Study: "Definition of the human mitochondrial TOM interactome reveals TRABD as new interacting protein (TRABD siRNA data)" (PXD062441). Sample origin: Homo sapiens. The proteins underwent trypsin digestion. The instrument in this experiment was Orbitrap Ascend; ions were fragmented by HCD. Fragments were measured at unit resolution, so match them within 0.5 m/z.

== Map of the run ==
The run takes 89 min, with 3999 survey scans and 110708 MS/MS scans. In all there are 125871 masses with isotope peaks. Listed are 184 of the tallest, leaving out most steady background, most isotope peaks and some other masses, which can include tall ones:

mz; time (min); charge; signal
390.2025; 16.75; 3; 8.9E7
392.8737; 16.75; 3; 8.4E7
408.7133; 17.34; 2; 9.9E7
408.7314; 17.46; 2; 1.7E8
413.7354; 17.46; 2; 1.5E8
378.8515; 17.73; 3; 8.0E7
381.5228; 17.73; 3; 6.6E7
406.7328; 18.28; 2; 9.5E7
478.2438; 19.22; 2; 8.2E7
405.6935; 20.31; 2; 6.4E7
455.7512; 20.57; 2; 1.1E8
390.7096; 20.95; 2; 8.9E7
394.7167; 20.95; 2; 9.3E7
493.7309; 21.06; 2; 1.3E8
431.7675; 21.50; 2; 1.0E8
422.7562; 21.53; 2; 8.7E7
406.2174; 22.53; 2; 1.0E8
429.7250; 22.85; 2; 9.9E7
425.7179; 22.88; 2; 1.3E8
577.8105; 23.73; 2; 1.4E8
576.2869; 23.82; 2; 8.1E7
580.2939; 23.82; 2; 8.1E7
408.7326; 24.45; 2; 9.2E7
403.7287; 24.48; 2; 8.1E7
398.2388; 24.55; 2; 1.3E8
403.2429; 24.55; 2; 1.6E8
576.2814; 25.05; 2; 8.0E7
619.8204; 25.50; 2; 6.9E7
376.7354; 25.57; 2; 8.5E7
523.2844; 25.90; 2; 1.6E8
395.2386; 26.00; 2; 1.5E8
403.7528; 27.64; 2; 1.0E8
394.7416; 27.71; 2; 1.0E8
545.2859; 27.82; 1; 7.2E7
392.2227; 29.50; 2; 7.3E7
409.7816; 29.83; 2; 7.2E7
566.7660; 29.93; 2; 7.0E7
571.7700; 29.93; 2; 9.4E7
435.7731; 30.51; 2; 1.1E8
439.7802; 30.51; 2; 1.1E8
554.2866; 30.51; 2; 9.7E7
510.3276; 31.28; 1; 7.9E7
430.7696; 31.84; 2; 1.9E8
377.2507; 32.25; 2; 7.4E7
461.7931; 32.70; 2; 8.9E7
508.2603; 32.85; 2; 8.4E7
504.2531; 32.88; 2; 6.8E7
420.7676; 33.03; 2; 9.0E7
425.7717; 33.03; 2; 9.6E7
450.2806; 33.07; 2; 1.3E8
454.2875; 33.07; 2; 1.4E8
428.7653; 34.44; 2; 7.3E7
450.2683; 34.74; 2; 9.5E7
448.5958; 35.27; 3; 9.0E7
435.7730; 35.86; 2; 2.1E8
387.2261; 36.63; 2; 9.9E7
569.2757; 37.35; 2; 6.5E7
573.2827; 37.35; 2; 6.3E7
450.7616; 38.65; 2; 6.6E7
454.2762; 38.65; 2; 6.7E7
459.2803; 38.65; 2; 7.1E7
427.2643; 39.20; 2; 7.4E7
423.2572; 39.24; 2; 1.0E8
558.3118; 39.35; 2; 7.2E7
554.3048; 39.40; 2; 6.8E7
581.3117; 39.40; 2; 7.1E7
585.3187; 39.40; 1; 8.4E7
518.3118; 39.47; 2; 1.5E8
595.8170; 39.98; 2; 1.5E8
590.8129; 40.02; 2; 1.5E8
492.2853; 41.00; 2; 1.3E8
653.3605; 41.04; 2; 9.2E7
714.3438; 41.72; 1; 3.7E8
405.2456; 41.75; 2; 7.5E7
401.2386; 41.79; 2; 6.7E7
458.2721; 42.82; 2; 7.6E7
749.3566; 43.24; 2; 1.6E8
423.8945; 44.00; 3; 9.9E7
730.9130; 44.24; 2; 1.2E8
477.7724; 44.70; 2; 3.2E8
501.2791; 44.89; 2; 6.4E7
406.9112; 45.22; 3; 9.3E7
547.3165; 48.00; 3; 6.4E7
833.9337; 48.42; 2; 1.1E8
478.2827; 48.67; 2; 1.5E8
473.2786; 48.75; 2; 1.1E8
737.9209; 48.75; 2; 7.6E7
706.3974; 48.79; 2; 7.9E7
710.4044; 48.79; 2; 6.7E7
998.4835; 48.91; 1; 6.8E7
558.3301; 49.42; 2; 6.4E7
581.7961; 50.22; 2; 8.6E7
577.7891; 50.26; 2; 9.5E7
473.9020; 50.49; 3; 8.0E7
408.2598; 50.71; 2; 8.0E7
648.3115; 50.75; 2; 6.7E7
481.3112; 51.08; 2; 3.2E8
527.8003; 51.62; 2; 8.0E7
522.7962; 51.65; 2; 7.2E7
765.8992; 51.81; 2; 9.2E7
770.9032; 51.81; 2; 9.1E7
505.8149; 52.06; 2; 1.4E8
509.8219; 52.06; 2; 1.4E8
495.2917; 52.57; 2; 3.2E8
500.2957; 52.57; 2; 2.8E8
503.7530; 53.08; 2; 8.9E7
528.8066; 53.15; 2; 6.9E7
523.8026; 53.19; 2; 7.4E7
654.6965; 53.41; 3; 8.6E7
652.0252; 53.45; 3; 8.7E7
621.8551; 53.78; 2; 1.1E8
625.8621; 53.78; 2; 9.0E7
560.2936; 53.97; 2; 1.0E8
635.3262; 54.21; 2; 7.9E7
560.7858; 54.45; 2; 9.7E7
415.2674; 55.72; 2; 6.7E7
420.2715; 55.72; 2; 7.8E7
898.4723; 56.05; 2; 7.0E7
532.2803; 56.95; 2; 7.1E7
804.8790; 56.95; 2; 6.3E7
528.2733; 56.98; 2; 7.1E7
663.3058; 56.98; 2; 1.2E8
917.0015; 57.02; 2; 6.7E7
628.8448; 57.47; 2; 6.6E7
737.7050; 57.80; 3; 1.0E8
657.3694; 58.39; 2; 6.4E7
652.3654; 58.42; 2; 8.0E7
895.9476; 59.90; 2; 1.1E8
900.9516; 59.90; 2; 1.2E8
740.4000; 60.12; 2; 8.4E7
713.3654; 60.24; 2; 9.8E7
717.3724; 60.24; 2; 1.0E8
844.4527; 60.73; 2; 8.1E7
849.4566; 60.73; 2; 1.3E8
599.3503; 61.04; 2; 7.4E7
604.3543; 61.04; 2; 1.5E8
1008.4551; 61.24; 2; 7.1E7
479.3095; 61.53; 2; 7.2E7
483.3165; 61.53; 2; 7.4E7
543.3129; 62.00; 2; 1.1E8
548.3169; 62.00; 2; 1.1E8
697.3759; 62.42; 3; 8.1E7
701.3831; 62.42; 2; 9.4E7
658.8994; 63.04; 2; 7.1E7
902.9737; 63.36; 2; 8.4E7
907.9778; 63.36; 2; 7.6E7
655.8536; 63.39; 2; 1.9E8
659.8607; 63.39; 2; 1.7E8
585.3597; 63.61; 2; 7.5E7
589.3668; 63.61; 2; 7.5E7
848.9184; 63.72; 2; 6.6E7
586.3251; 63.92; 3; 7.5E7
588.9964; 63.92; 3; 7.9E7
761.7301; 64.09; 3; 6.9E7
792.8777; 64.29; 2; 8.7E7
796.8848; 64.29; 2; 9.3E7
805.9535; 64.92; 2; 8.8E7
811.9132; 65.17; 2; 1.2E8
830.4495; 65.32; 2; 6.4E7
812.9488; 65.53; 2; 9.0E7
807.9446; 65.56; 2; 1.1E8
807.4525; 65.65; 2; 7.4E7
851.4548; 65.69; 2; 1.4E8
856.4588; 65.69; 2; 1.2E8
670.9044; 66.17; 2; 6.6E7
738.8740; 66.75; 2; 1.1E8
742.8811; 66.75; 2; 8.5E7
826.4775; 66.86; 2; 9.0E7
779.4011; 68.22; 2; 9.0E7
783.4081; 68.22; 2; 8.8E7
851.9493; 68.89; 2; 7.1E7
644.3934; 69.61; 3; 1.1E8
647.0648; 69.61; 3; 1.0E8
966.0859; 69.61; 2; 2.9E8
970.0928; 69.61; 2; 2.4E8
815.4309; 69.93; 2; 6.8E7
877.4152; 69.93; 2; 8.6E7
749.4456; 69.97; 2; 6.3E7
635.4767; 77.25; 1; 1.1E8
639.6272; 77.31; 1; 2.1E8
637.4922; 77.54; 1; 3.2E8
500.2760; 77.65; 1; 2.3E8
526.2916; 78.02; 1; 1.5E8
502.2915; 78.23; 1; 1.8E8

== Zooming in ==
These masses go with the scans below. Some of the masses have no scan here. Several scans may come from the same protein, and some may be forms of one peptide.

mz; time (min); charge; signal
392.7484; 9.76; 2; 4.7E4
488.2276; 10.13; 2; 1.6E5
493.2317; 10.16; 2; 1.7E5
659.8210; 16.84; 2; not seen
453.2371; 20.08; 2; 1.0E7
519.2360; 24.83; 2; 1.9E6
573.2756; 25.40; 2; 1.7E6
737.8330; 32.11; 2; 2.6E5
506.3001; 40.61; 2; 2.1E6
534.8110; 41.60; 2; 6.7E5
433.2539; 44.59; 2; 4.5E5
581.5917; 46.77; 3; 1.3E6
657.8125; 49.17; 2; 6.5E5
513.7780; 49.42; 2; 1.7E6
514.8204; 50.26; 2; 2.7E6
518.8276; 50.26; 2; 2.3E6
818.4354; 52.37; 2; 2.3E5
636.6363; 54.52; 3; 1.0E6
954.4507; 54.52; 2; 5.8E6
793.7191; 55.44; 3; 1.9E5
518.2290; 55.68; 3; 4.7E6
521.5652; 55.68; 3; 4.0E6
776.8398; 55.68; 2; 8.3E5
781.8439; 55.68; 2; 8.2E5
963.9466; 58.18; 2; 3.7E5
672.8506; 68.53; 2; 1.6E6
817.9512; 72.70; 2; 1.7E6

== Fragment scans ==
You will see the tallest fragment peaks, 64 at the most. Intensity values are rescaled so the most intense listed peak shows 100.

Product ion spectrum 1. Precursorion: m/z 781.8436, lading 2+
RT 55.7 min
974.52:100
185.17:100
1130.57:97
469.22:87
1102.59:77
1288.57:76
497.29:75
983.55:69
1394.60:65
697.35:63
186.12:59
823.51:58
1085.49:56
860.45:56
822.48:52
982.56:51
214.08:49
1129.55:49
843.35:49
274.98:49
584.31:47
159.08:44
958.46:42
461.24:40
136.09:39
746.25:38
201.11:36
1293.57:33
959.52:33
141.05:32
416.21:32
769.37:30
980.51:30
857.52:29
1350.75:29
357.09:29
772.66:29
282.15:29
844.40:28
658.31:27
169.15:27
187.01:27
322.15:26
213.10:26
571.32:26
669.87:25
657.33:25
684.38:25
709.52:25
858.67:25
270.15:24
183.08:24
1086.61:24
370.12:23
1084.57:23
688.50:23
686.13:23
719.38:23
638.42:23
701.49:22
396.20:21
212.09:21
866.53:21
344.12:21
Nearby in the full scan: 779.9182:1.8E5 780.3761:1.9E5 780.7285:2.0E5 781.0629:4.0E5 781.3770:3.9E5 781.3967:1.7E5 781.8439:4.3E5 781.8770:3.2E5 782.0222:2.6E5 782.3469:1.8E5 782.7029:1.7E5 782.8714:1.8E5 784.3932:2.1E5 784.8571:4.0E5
Assignments: 136.09 [immonium Y]; 159.08 [immonium W]; 185.17 [y_1]; 274.98 [b_2]; 322.15 [y_2]; 461.24 [b_3]; 469.22 [y_3]; 571.32 [b_4-H2O]; 584.31 [y_4]; 697.35 [y_5]; 772.66 [parent-H2O++]; 860.45 [y_6]; 974.52 [y_7]; 1084.57 [y_8-H2O]; 1102.59 [y_8]; 1288.57 [y_9]
Possible identities:
- NC(cam)WQNYLDFHR(+10) (confidence 0.99)
From: Cytochrome c oxidase subunit 6B1 (COX6B1, P14854)

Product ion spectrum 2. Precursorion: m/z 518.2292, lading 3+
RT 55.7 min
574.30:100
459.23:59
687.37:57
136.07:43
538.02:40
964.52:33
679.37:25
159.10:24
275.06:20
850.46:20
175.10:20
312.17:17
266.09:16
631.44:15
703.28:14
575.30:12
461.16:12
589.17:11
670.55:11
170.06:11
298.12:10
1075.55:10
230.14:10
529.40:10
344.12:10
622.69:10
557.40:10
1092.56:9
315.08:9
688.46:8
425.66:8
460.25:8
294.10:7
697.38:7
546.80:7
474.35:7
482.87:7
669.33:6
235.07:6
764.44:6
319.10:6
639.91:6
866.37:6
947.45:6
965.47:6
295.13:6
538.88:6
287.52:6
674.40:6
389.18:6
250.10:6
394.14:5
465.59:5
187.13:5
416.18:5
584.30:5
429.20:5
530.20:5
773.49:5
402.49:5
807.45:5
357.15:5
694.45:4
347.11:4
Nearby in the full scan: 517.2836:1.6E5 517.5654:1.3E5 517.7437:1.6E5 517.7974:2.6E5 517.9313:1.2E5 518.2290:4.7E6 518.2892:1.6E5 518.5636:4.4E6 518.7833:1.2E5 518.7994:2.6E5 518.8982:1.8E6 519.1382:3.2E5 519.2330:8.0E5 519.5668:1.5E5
Compared with scan 1, the neutral mass is about 10.01 Da lighter. Recurring here: that scan's b_2 and b_3. Moved by the same mass: scan 1's y_1 to 175.10, y_2 to 312.17, y_3 to 459.23, y_4 to 574.30, y_5 to 687.37.
Assignments: 136.07 [immonium Y]; 159.10 [immonium W]; 175.10 [y_1]; 230.14 [y_3++ or y_5+++]; 275.06 [b_2]; 294.10 [y_2-H2O]; 312.17 [y_2]; 344.12 [y_5++]; 425.66 [y_6++]; 459.23 [y_3]; 460.25 [y_3 isotope]; 461.16 [b_3]; 482.87 [y_7++]; 546.80 [y_8++]; 574.30 [y_4]; 575.30 [y_4 isotope]; 589.17 [b_4]; 639.91 [y_9++]; 669.33 [y_5-H2O]; 687.37 [y_5]; 688.46 [y_5 isotope]; 703.28 [b_5]; 850.46 [y_6]; 866.37 [b_6]; 947.45 [y_7-NH3]; 964.52 [y_7]; 965.47 [y_7 isotope]; 1092.56 [y_8]
Possible identities:
- NC(cam)WQNYLDFHR (confidence 0.99)
From: Cytochrome c oxidase subunit 6B1 (COX6B1, P14854)

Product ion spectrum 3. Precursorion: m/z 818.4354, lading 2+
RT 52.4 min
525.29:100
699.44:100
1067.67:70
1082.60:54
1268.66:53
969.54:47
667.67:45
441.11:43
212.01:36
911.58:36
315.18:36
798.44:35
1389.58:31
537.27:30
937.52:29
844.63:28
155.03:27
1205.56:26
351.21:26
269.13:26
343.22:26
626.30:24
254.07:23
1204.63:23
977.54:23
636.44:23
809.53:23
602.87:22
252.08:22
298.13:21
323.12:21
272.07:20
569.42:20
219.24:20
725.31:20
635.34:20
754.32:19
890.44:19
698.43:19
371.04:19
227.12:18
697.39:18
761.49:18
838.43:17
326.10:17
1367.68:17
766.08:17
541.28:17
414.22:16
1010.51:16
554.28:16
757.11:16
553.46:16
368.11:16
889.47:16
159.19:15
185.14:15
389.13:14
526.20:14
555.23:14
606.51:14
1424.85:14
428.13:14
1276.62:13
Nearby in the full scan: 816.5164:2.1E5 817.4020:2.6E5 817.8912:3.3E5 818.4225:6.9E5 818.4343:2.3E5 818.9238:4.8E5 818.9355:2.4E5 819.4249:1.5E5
Assignments: 185.14 [y_1]; 343.22 [b_3-H2O]; 414.22 [b_4-H2O]; 541.28 [a_5]; 569.42 [b_5]; 602.87 [y_12++]; 626.30 [b_6]; 697.39 [a_7]; 699.44 [y_7]; 725.31 [b_7]; 798.44 [y_8]; 809.53 [parent-H2O++]; 838.43 [b_8]; 911.58 [y_9]; 937.52 [b_9]; 1010.51 [y_10]; 1067.67 [y_11]; 1204.63 [y_12]
Possible identities:
- LC(cam)SAHGVLVPGGFGVR(+10) (confidence 0.99)
From: CTP synthase 1 (CTPS1, P17812)

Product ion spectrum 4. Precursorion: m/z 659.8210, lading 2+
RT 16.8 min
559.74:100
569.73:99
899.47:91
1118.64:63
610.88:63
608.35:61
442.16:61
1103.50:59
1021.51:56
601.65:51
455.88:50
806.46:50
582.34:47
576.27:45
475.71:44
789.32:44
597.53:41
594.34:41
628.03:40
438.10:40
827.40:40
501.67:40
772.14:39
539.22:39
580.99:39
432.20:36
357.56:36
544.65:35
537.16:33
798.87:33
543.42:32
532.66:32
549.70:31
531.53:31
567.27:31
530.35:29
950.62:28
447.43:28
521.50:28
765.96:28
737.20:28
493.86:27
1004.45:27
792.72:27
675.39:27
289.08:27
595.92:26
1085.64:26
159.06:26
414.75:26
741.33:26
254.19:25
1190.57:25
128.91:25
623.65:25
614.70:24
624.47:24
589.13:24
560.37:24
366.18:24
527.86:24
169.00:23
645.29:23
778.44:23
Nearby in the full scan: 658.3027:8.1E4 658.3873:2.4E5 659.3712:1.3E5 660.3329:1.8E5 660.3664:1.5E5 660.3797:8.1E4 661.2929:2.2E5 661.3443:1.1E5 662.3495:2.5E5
Assignments: none made
Possible identities: unidentified

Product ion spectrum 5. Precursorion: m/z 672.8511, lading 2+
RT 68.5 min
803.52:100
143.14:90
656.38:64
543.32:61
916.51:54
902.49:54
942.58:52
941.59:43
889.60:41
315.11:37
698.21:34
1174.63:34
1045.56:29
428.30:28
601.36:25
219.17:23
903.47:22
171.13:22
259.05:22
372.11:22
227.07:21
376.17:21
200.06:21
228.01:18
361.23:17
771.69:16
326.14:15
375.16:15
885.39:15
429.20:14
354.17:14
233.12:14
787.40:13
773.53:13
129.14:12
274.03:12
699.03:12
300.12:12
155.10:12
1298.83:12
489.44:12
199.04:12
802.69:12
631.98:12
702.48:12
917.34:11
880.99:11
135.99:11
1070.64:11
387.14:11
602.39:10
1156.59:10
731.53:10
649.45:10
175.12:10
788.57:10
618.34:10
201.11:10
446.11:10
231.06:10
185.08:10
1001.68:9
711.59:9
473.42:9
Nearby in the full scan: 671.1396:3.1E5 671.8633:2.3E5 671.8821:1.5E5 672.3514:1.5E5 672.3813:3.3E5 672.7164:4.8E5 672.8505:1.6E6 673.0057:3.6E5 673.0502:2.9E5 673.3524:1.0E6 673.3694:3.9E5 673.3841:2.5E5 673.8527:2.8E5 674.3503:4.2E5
Assignments: 143.14 [a_2]; 155.10 [y_1]; 171.13 [b_2]; 300.12 [b_3]; 315.11 [y_2]; 428.30 [y_3]; 429.20 [b_4]; 543.32 [y_4]; 656.38 [y_5]; 803.52 [y_6]; 916.51 [y_7]; 917.34 [y_7 isotope]; 1045.56 [y_8]; 1156.59 [y_9-H2O]; 1174.63 [y_9]
Possible identities:
- GIEELFLDLC(cam)K(+8) (confidence 0.99)
From: Ras-related protein Rab-21 (RAB21, Q9UL25)

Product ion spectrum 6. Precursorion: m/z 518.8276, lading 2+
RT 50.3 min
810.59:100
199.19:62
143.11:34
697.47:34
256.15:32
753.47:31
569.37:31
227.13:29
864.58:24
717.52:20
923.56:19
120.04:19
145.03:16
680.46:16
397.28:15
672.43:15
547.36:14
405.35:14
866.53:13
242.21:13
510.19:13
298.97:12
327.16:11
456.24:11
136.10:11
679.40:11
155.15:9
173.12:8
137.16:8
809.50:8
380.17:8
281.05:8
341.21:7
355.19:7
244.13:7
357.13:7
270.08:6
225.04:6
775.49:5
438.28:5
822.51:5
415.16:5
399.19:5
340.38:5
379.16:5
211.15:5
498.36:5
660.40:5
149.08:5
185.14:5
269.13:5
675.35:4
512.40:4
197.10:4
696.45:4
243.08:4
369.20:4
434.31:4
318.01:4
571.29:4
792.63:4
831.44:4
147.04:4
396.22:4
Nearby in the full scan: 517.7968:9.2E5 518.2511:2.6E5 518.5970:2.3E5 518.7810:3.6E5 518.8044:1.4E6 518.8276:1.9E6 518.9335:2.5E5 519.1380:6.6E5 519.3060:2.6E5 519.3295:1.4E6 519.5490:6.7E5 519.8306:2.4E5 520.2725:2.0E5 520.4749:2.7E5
Assignments: 155.15 [y_1]; 199.19 [a_2]; 227.13 [b_2]; 256.15 [y_2]; 327.16 [y_3]; 438.28 [y_4-H2O]; 456.24 [y_4]; 569.37 [y_5]; 679.40 [y_6-H2O]; 680.46 [y_6-NH3]; 697.47 [y_6]; 810.59 [y_7]; 864.58 [b_8-H2O]; 923.56 [y_8]
Possible identities:
- LLLQLEATK(+8) (confidence 0.99)
From: Dynactin subunit 2 (DCTN2, Q13561)

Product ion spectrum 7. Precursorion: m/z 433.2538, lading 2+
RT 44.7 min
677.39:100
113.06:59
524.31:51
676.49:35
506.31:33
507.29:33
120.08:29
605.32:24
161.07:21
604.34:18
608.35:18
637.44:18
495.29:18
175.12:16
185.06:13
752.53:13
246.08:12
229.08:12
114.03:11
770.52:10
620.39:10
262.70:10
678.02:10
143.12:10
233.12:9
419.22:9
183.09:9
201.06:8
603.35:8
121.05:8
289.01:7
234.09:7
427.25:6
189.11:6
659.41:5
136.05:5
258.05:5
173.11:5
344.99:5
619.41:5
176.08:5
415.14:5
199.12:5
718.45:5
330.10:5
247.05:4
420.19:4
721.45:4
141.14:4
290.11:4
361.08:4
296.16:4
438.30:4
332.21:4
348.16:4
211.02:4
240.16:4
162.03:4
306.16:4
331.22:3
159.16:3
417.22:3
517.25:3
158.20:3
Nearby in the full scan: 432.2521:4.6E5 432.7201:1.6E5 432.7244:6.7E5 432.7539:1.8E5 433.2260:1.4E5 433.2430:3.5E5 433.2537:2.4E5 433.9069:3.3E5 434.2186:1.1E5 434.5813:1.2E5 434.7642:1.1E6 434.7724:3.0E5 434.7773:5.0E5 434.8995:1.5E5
Assignments: 185.06 [y_1]; 201.06 [a_2]; 211.02 [b_2-H2O]; 229.08 [b_2]; 262.70 [y_4++]; 296.16 [y_2-H2O]; 427.25 [y_3]; 524.31 [y_4]; 619.41 [y_5-H2O]; 620.39 [y_5-NH3]; 637.44 [y_5]; 752.53 [y_6]
Possible identities:
- LDLPIER(+10) (confidence 0.99)
From: CTP synthase 1 (CTPS1, P17812) (or a close relative)

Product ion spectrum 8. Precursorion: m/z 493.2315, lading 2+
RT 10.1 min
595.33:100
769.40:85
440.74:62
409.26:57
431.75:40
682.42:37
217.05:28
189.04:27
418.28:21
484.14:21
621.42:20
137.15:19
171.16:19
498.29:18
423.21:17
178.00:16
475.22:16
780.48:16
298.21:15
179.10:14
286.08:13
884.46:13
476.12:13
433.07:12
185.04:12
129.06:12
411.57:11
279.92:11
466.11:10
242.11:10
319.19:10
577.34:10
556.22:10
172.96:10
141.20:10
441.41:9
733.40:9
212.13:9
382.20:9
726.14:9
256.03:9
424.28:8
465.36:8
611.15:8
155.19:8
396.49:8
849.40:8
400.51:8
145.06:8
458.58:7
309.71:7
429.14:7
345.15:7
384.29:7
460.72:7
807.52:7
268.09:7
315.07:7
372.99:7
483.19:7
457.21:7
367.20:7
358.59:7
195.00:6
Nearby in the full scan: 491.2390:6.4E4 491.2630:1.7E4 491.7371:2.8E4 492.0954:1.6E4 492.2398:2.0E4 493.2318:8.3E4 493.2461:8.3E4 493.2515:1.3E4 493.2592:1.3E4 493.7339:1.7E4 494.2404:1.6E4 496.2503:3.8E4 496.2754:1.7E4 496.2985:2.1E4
Assignments: 185.04 [y_1]; 189.04 [a_2]; 217.05 [b_2]; 286.08 [b_3-H2O]; 298.21 [y_5++]; 367.20 [y_3-NH3]; 384.29 [y_3]; 484.14 [parent-H2O++]; 498.29 [y_4]; 595.33 [y_5]; 682.42 [y_6]; 769.40 [y_7]; 884.46 [y_8]
Possible identities:
- TDSSPNQAR(+10) (confidence 0.99)
From: Polypyrimidine tract-binding protein 1 (PTBP1, P26599)

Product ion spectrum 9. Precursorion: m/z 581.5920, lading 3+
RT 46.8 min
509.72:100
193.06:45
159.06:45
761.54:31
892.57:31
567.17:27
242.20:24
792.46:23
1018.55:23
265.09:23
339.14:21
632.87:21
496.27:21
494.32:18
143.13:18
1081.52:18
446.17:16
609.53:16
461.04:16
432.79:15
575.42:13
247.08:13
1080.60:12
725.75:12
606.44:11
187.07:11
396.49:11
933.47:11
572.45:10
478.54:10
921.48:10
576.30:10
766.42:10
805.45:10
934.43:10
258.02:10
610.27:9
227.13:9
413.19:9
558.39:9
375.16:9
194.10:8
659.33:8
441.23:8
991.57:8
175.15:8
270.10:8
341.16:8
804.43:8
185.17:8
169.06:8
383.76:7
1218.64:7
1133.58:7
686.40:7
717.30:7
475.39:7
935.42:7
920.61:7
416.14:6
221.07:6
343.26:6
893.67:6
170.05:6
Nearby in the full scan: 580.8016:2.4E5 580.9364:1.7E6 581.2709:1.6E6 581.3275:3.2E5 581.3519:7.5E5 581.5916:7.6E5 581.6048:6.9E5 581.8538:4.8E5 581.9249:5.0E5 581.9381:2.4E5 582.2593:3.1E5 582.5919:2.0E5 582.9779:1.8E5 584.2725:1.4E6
Assignments: 159.06 [immonium W]; 185.17 [y_1]; 242.20 [y_2]; 265.09 [a_2 or y_7+++]; 339.14 [y_3]; 475.39 [y_4]; 509.72 [y_9++]; 558.39 [y_10-H2O++]; 567.17 [y_10++]; 606.44 [y_5]; 610.27 [b_4]; 632.87 [y_11++]; 725.75 [y_12++]; 792.46 [y_7]; 804.43 [b_6-H2O]; 921.48 [y_8]; 1018.55 [y_9]; 1133.58 [y_10]
Possible identities:
- EYWMDPEGEMK(+8)PGR(+10) (confidence 0.99)
From: Activated RNA polymerase II transcriptional coactivator p15 (SUB1, P53999)

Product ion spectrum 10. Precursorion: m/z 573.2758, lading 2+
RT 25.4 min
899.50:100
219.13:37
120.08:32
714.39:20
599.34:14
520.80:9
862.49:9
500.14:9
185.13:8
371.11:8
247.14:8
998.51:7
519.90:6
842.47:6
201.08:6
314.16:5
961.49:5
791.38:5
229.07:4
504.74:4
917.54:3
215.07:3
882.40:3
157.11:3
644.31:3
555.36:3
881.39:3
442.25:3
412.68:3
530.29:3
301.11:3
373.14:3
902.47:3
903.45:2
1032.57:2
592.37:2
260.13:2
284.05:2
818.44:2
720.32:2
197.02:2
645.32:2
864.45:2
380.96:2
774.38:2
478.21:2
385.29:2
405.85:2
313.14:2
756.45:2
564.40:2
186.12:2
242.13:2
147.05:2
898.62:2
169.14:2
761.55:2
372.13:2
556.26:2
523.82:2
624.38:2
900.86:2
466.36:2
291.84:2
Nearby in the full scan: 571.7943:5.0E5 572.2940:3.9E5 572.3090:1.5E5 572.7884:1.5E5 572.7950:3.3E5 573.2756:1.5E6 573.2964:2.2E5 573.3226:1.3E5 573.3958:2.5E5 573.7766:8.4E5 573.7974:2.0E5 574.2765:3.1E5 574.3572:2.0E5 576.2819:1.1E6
Assignments: 185.13 [y_1]; 219.13 [a_2]; 229.07 [b_2-H2O]; 247.14 [b_2]; 314.16 [y_2]; 371.11 [y_3]; 372.13 [y_3 isotope]; 500.14 [y_4]; 530.29 [b_5-NH3]; 599.34 [y_5]; 714.39 [y_6]; 842.47 [y_7]; 881.39 [y_8-H2O]; 882.40 [y_8-NH3]; 899.50 [y_8]; 961.49 [b_9]; 998.51 [y_9]
Possible identities:
- FVGQDVEGER(+10) (confidence 0.99)
From: CTP synthase 1 (CTPS1, P17812)

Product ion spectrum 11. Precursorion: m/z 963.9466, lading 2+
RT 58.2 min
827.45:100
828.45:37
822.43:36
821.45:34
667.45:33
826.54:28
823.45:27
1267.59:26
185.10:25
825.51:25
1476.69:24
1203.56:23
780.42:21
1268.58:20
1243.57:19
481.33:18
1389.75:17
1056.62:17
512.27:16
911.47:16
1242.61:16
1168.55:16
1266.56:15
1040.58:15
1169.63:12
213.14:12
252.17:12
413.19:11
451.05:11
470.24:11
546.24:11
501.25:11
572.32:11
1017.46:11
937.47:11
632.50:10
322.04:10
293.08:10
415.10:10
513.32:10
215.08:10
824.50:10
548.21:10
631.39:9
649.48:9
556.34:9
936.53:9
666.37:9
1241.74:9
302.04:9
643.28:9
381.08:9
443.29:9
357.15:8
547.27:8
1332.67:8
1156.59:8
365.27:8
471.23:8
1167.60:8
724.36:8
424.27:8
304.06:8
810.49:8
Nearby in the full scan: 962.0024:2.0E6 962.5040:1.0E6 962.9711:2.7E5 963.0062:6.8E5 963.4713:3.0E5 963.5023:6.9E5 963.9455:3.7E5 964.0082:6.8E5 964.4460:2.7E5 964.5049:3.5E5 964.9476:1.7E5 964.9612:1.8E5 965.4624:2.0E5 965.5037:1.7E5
Assignments: 304.06 [b_3-H2O]; 322.04 [b_3]; 424.27 [y_4]; 451.05 [b_4]; 481.33 [y_5]; 667.45 [y_7]; 724.36 [b_7]; 780.42 [y_8]; 911.47 [y_9]; 1040.58 [y_10]; 1203.56 [y_11]; 1332.67 [y_12]; 1389.75 [y_13]; 1476.69 [y_14]
Possible identities:
- TGYESGEYEMLGEGLGVK(+8) (confidence 0.99)
From: Dynactin subunit 2 (DCTN2, Q13561)

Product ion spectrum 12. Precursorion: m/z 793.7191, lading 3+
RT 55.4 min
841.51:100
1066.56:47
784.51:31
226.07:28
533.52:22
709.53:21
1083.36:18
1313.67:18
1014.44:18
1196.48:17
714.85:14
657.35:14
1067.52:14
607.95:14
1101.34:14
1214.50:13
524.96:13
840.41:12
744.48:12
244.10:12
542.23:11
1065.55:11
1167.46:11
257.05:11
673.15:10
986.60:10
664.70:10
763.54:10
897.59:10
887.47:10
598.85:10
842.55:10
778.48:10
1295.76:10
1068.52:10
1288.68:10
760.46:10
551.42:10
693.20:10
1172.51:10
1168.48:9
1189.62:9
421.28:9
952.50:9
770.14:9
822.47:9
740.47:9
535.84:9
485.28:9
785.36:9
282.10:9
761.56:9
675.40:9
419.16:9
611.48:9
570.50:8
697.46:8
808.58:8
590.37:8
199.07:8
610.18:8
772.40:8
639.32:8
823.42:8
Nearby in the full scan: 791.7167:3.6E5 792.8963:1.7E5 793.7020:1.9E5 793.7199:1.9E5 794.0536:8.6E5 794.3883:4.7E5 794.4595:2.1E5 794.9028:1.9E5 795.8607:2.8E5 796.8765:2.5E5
Assignments: 226.07 [b_2-H2O]; 244.10 [b_2]; 421.28 [y_8++]; 485.28 [y_9++]; 524.96 [y_10-H2O++]; 551.42 [b_9++]; 598.85 [b_10-H2O++]; 607.95 [b_10++]; 639.32 [y_6-H2O]; 657.35 [y_6]; 744.48 [y_7]; 770.14 [b_13++]; 778.48 [b_6]; 841.51 [y_8]; 842.55 [y_8 isotope]; 952.50 [y_9-NH3]; 1014.44 [b_8]; 1066.56 [y_10]; 1067.52 [y_10 isotope]; 1214.50 [b_10]; 1313.67 [b_11]
Possible identities:
- ENFC(cam)NIHVSLVPQPSSTGEQK(+8) (confidence 0.99)
From: CTP synthase 1 (CTPS1, P17812)

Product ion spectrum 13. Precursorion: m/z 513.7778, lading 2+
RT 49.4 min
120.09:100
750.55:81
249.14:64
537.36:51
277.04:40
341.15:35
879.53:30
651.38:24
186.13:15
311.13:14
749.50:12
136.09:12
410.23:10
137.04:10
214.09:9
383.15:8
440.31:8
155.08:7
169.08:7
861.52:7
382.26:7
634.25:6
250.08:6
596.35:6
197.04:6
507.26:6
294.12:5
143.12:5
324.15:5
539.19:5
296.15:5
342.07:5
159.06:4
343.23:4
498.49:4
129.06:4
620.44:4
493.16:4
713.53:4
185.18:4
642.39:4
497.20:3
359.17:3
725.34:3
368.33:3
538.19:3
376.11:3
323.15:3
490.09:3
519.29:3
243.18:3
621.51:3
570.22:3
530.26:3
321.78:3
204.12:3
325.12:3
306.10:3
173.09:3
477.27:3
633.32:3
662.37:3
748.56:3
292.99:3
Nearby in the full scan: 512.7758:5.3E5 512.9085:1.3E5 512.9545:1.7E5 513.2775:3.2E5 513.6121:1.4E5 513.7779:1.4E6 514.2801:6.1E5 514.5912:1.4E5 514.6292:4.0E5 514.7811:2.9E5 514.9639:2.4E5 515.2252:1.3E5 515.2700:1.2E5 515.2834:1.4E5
Assignments: 155.08 [y_1]; 159.06 [immonium W]; 249.14 [a_2]; 277.04 [b_2]; 324.15 [y_2-NH3]; 341.15 [y_2]; 376.11 [b_3]; 440.31 [y_3]; 519.29 [y_4-H2O]; 537.36 [y_4]; 538.19 [y_4 isotope]; 570.22 [b_5-NH3]; 651.38 [y_5]; 750.55 [y_6]; 861.52 [y_7-H2O]; 879.53 [y_7]
Possible identities:
- FEVNPVWK(+8) (confidence 0.99)
From: CTP synthase 1 (CTPS1, P17812)

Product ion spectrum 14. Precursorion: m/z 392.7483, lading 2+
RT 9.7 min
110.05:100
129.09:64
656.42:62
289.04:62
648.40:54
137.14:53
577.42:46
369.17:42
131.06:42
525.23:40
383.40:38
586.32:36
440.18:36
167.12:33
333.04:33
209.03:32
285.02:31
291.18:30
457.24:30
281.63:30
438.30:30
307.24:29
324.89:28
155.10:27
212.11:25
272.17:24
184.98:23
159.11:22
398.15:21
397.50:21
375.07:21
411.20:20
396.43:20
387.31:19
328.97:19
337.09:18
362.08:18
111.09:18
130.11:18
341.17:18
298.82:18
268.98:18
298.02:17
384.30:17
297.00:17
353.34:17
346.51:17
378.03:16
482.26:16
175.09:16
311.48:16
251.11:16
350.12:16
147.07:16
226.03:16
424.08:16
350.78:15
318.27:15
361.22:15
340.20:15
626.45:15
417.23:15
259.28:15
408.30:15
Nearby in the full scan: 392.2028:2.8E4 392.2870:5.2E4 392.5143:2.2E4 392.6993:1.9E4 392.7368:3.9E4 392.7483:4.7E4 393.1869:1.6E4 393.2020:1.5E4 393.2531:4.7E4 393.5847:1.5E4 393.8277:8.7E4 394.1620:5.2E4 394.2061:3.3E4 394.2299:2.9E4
Assignments: 110.05 [immonium H]; 167.12 [y_1-H2O]; 184.98 [y_1]; 298.02 [y_2]; 324.89 [y_6++]; 369.17 [y_3]; 383.40 [parent-H2O++]; 398.15 [b_4-H2O]; 440.18 [y_4]; 577.42 [y_5]; 648.40 [y_6]
Possible identities:
- K(+8)AHAAIR(+10) (confidence 0.99)
From: Large ribosomal subunit protein uL18 (RPL5, P46777)

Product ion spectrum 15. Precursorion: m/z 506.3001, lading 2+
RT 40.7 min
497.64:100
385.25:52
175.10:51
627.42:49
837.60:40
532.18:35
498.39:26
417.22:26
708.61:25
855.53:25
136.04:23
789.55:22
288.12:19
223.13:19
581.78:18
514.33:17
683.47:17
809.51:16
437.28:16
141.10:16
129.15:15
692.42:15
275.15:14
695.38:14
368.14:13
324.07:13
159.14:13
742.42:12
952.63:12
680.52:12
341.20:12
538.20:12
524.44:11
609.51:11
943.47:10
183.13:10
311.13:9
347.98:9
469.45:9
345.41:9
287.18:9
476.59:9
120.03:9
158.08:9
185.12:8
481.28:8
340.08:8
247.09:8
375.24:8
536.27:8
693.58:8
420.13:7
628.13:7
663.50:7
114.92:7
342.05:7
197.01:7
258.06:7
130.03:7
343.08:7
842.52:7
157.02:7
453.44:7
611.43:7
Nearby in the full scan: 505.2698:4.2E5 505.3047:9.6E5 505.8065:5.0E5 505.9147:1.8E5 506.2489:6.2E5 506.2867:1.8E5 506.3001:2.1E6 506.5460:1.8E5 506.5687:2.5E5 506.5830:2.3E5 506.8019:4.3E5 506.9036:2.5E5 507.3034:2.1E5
Assignments: 129.15 [a_1]; 157.02 [y_1-H2O]; 158.08 [y_1-NH3]; 175.10 [y_1]; 287.18 [y_2-NH3]; 368.14 [b_3-NH3]; 385.25 [b_3]; 417.22 [y_3]; 481.28 [b_4-NH3]; 497.64 [parent-H2O++]; 514.33 [y_4]; 627.42 [y_5]; 708.61 [b_6]; 742.42 [y_6]; 837.60 [b_7]; 855.53 [y_7]
Possible identities:
- RLDLPIER (confidence 0.99)
From: CTP synthase 1 (CTPS1, P17812)

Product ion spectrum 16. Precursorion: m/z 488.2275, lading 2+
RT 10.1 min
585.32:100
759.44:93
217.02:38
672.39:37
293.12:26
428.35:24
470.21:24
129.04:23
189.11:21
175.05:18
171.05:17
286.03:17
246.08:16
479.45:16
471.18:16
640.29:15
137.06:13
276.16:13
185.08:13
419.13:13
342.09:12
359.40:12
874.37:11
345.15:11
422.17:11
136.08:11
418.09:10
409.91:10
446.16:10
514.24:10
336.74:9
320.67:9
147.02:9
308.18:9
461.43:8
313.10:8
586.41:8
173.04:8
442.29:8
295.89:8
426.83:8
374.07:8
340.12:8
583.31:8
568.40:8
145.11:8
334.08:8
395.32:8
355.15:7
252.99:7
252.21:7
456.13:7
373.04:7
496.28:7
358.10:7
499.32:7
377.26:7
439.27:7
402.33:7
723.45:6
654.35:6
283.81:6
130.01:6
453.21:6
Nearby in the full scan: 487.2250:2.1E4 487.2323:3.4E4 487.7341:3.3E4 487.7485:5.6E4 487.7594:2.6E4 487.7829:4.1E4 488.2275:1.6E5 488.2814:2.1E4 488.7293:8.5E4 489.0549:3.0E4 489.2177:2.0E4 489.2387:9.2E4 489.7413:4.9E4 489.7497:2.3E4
Compared with scan 8, the neutral mass is about 10.01 Da lighter. The peaks in common include scan 8's b_2. Shifted by that mass, divided by the ion's charge: scan 8's y_1 to 175.05, y_5 to 585.32, y_5++ to 293.12, y_6 to 672.39, y_7 to 759.44.
Assignments: 175.05 [y_1]; 189.11 [a_2]; 217.02 [b_2]; 246.08 [y_2]; 276.16 [a_3]; 286.03 [b_3-H2O]; 293.12 [y_5++]; 336.74 [y_6++]; 373.04 [b_4-H2O]; 470.21 [b_5-H2O or y_4-H2O]; 479.45 [parent-H2O++]; 585.32 [y_5]; 586.41 [y_5 isotope]; 654.35 [y_6-H2O]; 672.39 [y_6]; 759.44 [y_7]; 874.37 [y_8]
Possible identities:
- TDSSPNQAR (confidence 0.99)
From: Polypyrimidine tract-binding protein 1 (PTBP1, P26599)

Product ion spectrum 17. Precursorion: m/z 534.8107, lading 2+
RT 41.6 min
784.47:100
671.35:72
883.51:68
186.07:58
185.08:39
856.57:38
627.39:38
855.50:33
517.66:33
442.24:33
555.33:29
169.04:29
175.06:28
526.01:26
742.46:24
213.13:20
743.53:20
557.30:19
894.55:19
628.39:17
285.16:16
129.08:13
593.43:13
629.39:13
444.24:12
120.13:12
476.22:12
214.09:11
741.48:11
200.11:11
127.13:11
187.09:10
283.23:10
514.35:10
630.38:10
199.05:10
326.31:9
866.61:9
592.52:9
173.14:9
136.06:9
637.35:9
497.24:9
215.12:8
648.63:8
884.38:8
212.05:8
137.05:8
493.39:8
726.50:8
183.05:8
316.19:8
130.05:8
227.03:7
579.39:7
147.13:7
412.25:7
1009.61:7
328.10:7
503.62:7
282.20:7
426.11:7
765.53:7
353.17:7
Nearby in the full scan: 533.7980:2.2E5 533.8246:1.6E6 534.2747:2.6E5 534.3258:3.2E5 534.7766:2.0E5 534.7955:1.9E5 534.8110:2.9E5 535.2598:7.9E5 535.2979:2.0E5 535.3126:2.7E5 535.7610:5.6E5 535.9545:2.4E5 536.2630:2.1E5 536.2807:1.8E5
Against scan 15, this peptide measures about 57.02 Da heavier. Recurring here: that scan's y_1, y_4, y_5, y_6 and y_7. Moved by the same mass: scan 15's b_3 to 442.24, b_6 to 765.53, b_7 to 894.55.
Assignments: 175.06 [y_1]; 186.07 [a_1]; 214.09 [b_1]; 442.24 [b_3]; 497.24 [y_4-NH3]; 514.35 [y_4]; 526.01 [parent-H2O++]; 555.33 [b_4]; 627.39 [y_5]; 628.39 [y_5 isotope]; 742.46 [y_6]; 765.53 [b_6]; 855.50 [y_7]; 894.55 [b_7]
Possible identities:
- (cam)-RLDLPIER (confidence 0.70)
From: CTP synthase 1 (CTPS1, P17812), if the peptide is right

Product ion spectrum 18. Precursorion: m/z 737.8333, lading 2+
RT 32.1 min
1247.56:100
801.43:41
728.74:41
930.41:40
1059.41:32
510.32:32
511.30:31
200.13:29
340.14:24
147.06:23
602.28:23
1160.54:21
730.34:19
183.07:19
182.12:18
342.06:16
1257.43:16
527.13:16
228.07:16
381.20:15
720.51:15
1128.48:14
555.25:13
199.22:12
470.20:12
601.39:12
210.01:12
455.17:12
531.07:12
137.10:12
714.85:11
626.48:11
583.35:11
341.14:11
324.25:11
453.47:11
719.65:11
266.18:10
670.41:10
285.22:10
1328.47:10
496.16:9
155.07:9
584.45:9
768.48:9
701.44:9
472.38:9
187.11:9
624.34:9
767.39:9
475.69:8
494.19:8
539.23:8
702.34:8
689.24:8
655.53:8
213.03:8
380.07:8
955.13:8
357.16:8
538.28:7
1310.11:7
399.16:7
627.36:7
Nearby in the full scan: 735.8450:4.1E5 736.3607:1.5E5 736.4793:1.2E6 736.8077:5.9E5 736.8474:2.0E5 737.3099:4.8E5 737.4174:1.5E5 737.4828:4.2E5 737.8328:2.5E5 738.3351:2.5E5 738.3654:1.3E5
Assignments: 200.13 [a_2]; 228.07 [b_2]; 399.16 [b_4-NH3]; 602.28 [y_4]; 624.34 [y_10++]; 728.74 [parent-H2O++]; 730.34 [y_5]; 801.43 [y_6]; 930.41 [y_7]; 1059.41 [y_8]; 1160.54 [y_9]; 1247.56 [y_10]
Possible identities:
- QVSTEEAQAWC(cam)R(+10) (confidence 0.99)
From: Ras-related protein Rab-9A (RAB9A, P51151)

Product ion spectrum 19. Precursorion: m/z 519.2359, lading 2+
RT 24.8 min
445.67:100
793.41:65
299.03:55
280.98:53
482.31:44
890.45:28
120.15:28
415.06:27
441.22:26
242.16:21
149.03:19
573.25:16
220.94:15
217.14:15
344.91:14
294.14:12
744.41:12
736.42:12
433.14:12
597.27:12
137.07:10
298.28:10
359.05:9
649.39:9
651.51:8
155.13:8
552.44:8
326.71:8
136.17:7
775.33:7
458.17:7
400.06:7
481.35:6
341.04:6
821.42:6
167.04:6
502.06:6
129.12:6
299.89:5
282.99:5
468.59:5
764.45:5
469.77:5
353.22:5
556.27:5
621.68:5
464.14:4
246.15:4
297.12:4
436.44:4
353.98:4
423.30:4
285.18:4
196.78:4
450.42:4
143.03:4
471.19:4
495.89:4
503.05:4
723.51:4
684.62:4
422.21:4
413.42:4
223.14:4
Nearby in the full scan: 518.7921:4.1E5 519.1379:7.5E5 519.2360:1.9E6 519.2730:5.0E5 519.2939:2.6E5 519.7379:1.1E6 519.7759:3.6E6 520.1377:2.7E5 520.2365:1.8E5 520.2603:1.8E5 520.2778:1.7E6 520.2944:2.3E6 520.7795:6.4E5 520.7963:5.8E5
Assignments: 136.17 [immonium Y]; 137.07 [y_1-H2O]; 155.13 [y_1]; 217.14 [a_2]; 242.16 [y_2]; 353.22 [y_3-H2O]; 441.22 [y_4-NH3]; 445.67 [y_8++]; 556.27 [y_5-NH3]; 573.25 [y_5]; 649.39 [b_6-H2O]; 736.42 [y_6]; 775.33 [y_7-H2O]; 793.41 [y_7]; 890.45 [y_8]
Possible identities:
- FPGYDSESK(+8) (confidence 0.99)
From: Large ribosomal subunit protein uL18 (RPL5, P46777)

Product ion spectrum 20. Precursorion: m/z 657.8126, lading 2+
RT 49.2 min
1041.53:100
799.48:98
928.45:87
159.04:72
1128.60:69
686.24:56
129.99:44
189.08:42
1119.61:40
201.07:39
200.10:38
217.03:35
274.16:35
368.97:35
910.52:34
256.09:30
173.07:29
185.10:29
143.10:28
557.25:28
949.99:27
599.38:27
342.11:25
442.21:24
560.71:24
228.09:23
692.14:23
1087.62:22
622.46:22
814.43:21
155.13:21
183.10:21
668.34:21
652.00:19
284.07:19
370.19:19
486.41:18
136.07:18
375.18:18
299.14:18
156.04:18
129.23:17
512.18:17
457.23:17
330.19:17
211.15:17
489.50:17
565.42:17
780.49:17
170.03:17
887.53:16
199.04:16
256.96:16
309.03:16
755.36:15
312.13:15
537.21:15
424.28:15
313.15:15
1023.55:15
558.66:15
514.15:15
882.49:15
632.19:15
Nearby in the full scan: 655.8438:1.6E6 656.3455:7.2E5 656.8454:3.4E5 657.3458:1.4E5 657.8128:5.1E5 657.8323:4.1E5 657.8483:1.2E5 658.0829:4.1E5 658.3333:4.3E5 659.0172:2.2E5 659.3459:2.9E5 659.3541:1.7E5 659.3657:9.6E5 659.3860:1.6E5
Assignments: 185.10 [y_1]; 256.09 [b_2-H2O]; 274.16 [b_2]; 424.28 [y_3-H2O]; 442.21 [y_3]; 557.25 [y_4]; 668.34 [y_5-H2O]; 686.24 [y_5]; 799.48 [y_6]; 928.45 [y_7]; 1023.55 [y_8-H2O]; 1041.53 [y_8]; 1128.60 [y_9]
Possible identities:
- WSLELEDQER(+10) (confidence 0.99)
From: Nuclear pore glycoprotein p62 (NUP62, P37198)

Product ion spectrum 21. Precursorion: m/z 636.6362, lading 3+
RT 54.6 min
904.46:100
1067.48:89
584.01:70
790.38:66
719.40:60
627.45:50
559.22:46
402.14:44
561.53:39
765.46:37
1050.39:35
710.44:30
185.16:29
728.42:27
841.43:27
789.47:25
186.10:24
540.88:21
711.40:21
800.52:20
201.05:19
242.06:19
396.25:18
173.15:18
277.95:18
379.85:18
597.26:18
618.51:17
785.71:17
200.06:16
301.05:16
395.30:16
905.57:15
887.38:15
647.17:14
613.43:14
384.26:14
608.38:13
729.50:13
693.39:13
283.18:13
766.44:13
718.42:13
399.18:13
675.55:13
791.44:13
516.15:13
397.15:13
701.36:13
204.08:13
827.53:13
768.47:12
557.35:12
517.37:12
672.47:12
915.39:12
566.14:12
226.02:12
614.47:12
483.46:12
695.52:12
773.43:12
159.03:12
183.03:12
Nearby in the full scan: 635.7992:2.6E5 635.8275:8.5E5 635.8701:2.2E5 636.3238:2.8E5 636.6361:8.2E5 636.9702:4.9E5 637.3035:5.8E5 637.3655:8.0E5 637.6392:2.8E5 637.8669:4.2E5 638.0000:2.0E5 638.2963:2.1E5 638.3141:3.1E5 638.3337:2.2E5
Assignments: 173.15 [a_2]; 185.16 [y_1]; 201.05 [b_2]; 399.18 [y_3]; 559.22 [y_4]; 597.26 [b_6-NH3]; 675.55 [b_12++]; 701.36 [y_5-H2O]; 719.40 [y_5]; 728.42 [b_7]; 729.50 [b_7 isotope]; 790.38 [y_6]; 791.44 [y_6 isotope]; 841.43 [b_8]; 887.38 [y_7-NH3]; 904.46 [y_7]; 905.57 [y_7 isotope]; 1067.48 [y_8]
Possible identities:
- LSLDGQNIYNAC(cam)C(cam)TLR(+10) (confidence 0.99)
From: Polypyrimidine tract-binding protein 1 (PTBP1, P26599)

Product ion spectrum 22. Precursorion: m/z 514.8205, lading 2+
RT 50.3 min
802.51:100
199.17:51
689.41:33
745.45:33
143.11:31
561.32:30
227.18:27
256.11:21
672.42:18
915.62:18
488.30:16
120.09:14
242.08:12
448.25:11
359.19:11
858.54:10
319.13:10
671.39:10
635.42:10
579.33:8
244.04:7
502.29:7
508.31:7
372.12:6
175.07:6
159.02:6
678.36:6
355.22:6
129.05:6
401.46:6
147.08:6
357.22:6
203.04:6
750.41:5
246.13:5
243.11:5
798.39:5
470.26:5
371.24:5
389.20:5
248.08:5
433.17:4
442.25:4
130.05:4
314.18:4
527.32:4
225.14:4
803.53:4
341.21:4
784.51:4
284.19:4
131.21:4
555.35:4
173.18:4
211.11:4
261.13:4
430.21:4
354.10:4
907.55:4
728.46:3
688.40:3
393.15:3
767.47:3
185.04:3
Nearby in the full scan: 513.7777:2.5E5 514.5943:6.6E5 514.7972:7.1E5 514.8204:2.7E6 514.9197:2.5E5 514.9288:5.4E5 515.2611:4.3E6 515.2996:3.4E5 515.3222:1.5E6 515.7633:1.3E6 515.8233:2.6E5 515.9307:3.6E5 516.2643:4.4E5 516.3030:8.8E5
Against scan 6, the neutral mass is about 8.01 Da lighter. Shared peaks include scan 6's b_2. Moved by the same mass: scan 6's y_1 to 147.08, y_2 to 248.08, y_3 to 319.13, y_4 to 448.25, y_5 to 561.32.
Assignments: 147.08 [y_1]; 199.17 [a_2]; 227.18 [b_2]; 248.08 [y_2]; 319.13 [y_3]; 430.21 [y_4-H2O]; 448.25 [y_4]; 561.32 [y_5]; 671.39 [y_6-H2O]; 672.42 [y_6-NH3]; 689.41 [y_6]; 784.51 [y_7-H2O]; 802.51 [y_7]; 803.53 [y_7 isotope]; 915.62 [y_8]
Possible identities:
- LLLQLEATK (confidence 0.99)
From: Dynactin subunit 2 (DCTN2, Q13561)

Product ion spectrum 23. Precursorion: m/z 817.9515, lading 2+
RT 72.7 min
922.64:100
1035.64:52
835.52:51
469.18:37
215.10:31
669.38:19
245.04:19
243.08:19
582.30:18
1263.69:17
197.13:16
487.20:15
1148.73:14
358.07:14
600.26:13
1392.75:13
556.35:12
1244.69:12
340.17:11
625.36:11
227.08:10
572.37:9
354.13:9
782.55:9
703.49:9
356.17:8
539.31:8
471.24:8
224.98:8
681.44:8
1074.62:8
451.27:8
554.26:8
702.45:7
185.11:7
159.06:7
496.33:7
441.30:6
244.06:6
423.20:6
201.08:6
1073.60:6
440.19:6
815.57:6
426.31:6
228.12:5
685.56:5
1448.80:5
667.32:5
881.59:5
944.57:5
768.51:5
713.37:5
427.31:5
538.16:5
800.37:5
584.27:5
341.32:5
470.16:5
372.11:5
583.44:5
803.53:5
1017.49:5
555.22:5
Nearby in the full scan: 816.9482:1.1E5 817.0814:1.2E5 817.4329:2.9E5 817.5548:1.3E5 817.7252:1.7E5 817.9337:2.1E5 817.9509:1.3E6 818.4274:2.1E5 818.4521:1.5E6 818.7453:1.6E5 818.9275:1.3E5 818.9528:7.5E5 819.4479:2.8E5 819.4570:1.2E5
Assignments: 215.10 [a_2]; 224.98 [b_2-H2O]; 243.08 [b_2]; 354.13 [b_3-H2O]; 372.11 [b_3]; 469.18 [b_4-H2O]; 487.20 [b_4]; 496.33 [y_4]; 572.37 [a_5]; 582.30 [b_5-H2O]; 583.44 [b_5-H2O isotope]; 600.26 [b_5]; 625.36 [y_5]; 713.37 [b_6]; 800.37 [b_7]; 835.52 [y_7]; 922.64 [y_8]; 1035.64 [y_9]; 1148.73 [y_10]; 1263.69 [y_11]; 1392.75 [y_12]
Possible identities:
- ELEDLLSPLEELVK(+8) (confidence 0.99)
From: Nuclear pore glycoprotein p62 (NUP62, P37198)

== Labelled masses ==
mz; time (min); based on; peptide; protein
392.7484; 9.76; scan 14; K(+8)AHAAIR(+10); RPL5
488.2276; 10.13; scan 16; TDSSPNQAR; PTBP1
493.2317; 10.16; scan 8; TDSSPNQAR(+10); PTBP1
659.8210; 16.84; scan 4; not assigned; -
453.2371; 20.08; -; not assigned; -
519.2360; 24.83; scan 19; FPGYDSESK(+8); RPL5
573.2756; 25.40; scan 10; FVGQDVEGER(+10); CTPS1
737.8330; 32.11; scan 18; QVSTEEAQAWC(cam)R(+10); RAB9A
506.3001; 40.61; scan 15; RLDLPIER; CTPS1
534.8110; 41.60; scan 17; (cam)-RLDLPIER (uncertain); CTPS1, if the peptide is right
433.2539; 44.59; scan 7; LDLPIER(+10); CTPS1 (or a close relative)
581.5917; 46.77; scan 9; EYWMDPEGEMK(+8)PGR(+10); SUB1
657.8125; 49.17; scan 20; WSLELEDQER(+10); NUP62
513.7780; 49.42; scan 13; FEVNPVWK(+8); CTPS1
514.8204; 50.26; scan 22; LLLQLEATK; DCTN2
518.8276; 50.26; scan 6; LLLQLEATK(+8); DCTN2
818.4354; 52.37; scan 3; LC(cam)SAHGVLVPGGFGVR(+10); CTPS1
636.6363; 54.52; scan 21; LSLDGQNIYNAC(cam)C(cam)TLR(+10); PTBP1
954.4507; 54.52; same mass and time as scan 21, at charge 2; LSLDGQNIYNAC(cam)C(cam)TLR(+10); PTBP1
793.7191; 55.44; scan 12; ENFC(cam)NIHVSLVPQPSSTGEQK(+8); CTPS1
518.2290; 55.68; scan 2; NC(cam)WQNYLDFHR; COX6B1
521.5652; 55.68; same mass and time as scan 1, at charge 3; NC(cam)WQNYLDFHR(+10); COX6B1
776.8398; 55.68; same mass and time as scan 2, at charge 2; NC(cam)WQNYLDFHR; COX6B1
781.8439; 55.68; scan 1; NC(cam)WQNYLDFHR(+10); COX6B1
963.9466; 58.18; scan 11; TGYESGEYEMLGEGLGVK(+8); DCTN2
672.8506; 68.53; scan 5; GIEELFLDLC(cam)K(+8); RAB21
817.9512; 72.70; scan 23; ELEDLLSPLEELVK(+8); NUP62

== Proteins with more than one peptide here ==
- Scans 3, 7, 10, 12, 13 and 15: 6 peptides of CTP synthase 1 (CTPS1, P17812). These scans cover residues 173-193, 269-276, 361-376, 482-489 and 499-508 of its 591 residues. 1 of the peptides could also come from a close relative. Scan 17 may belong here too.
- Scans 6, 11 and 22: 2 peptides of Dynactin subunit 2 (DCTN2, Q13561). These scans cover residues 79-96 and 177-185 of its 401 residues.
- Scans 8, 16 and 21: 2 peptides of Polypyrimidine tract-binding protein 1 (PTBP1, P26599). These scans cover residues 138-146 and 239-254 of its 557 residues.
- Scans 14 and 19: 2 peptides of Large ribosomal subunit protein uL18 (RPL5, P46777). These scans cover residues 180-188 and 242-248 of its 297 residues.
- Scans 20 and 23: 2 peptides of Nuclear pore glycoprotein p62 (NUP62, P37198). These scans cover residues 340-349 and 402-415 of its 522 residues.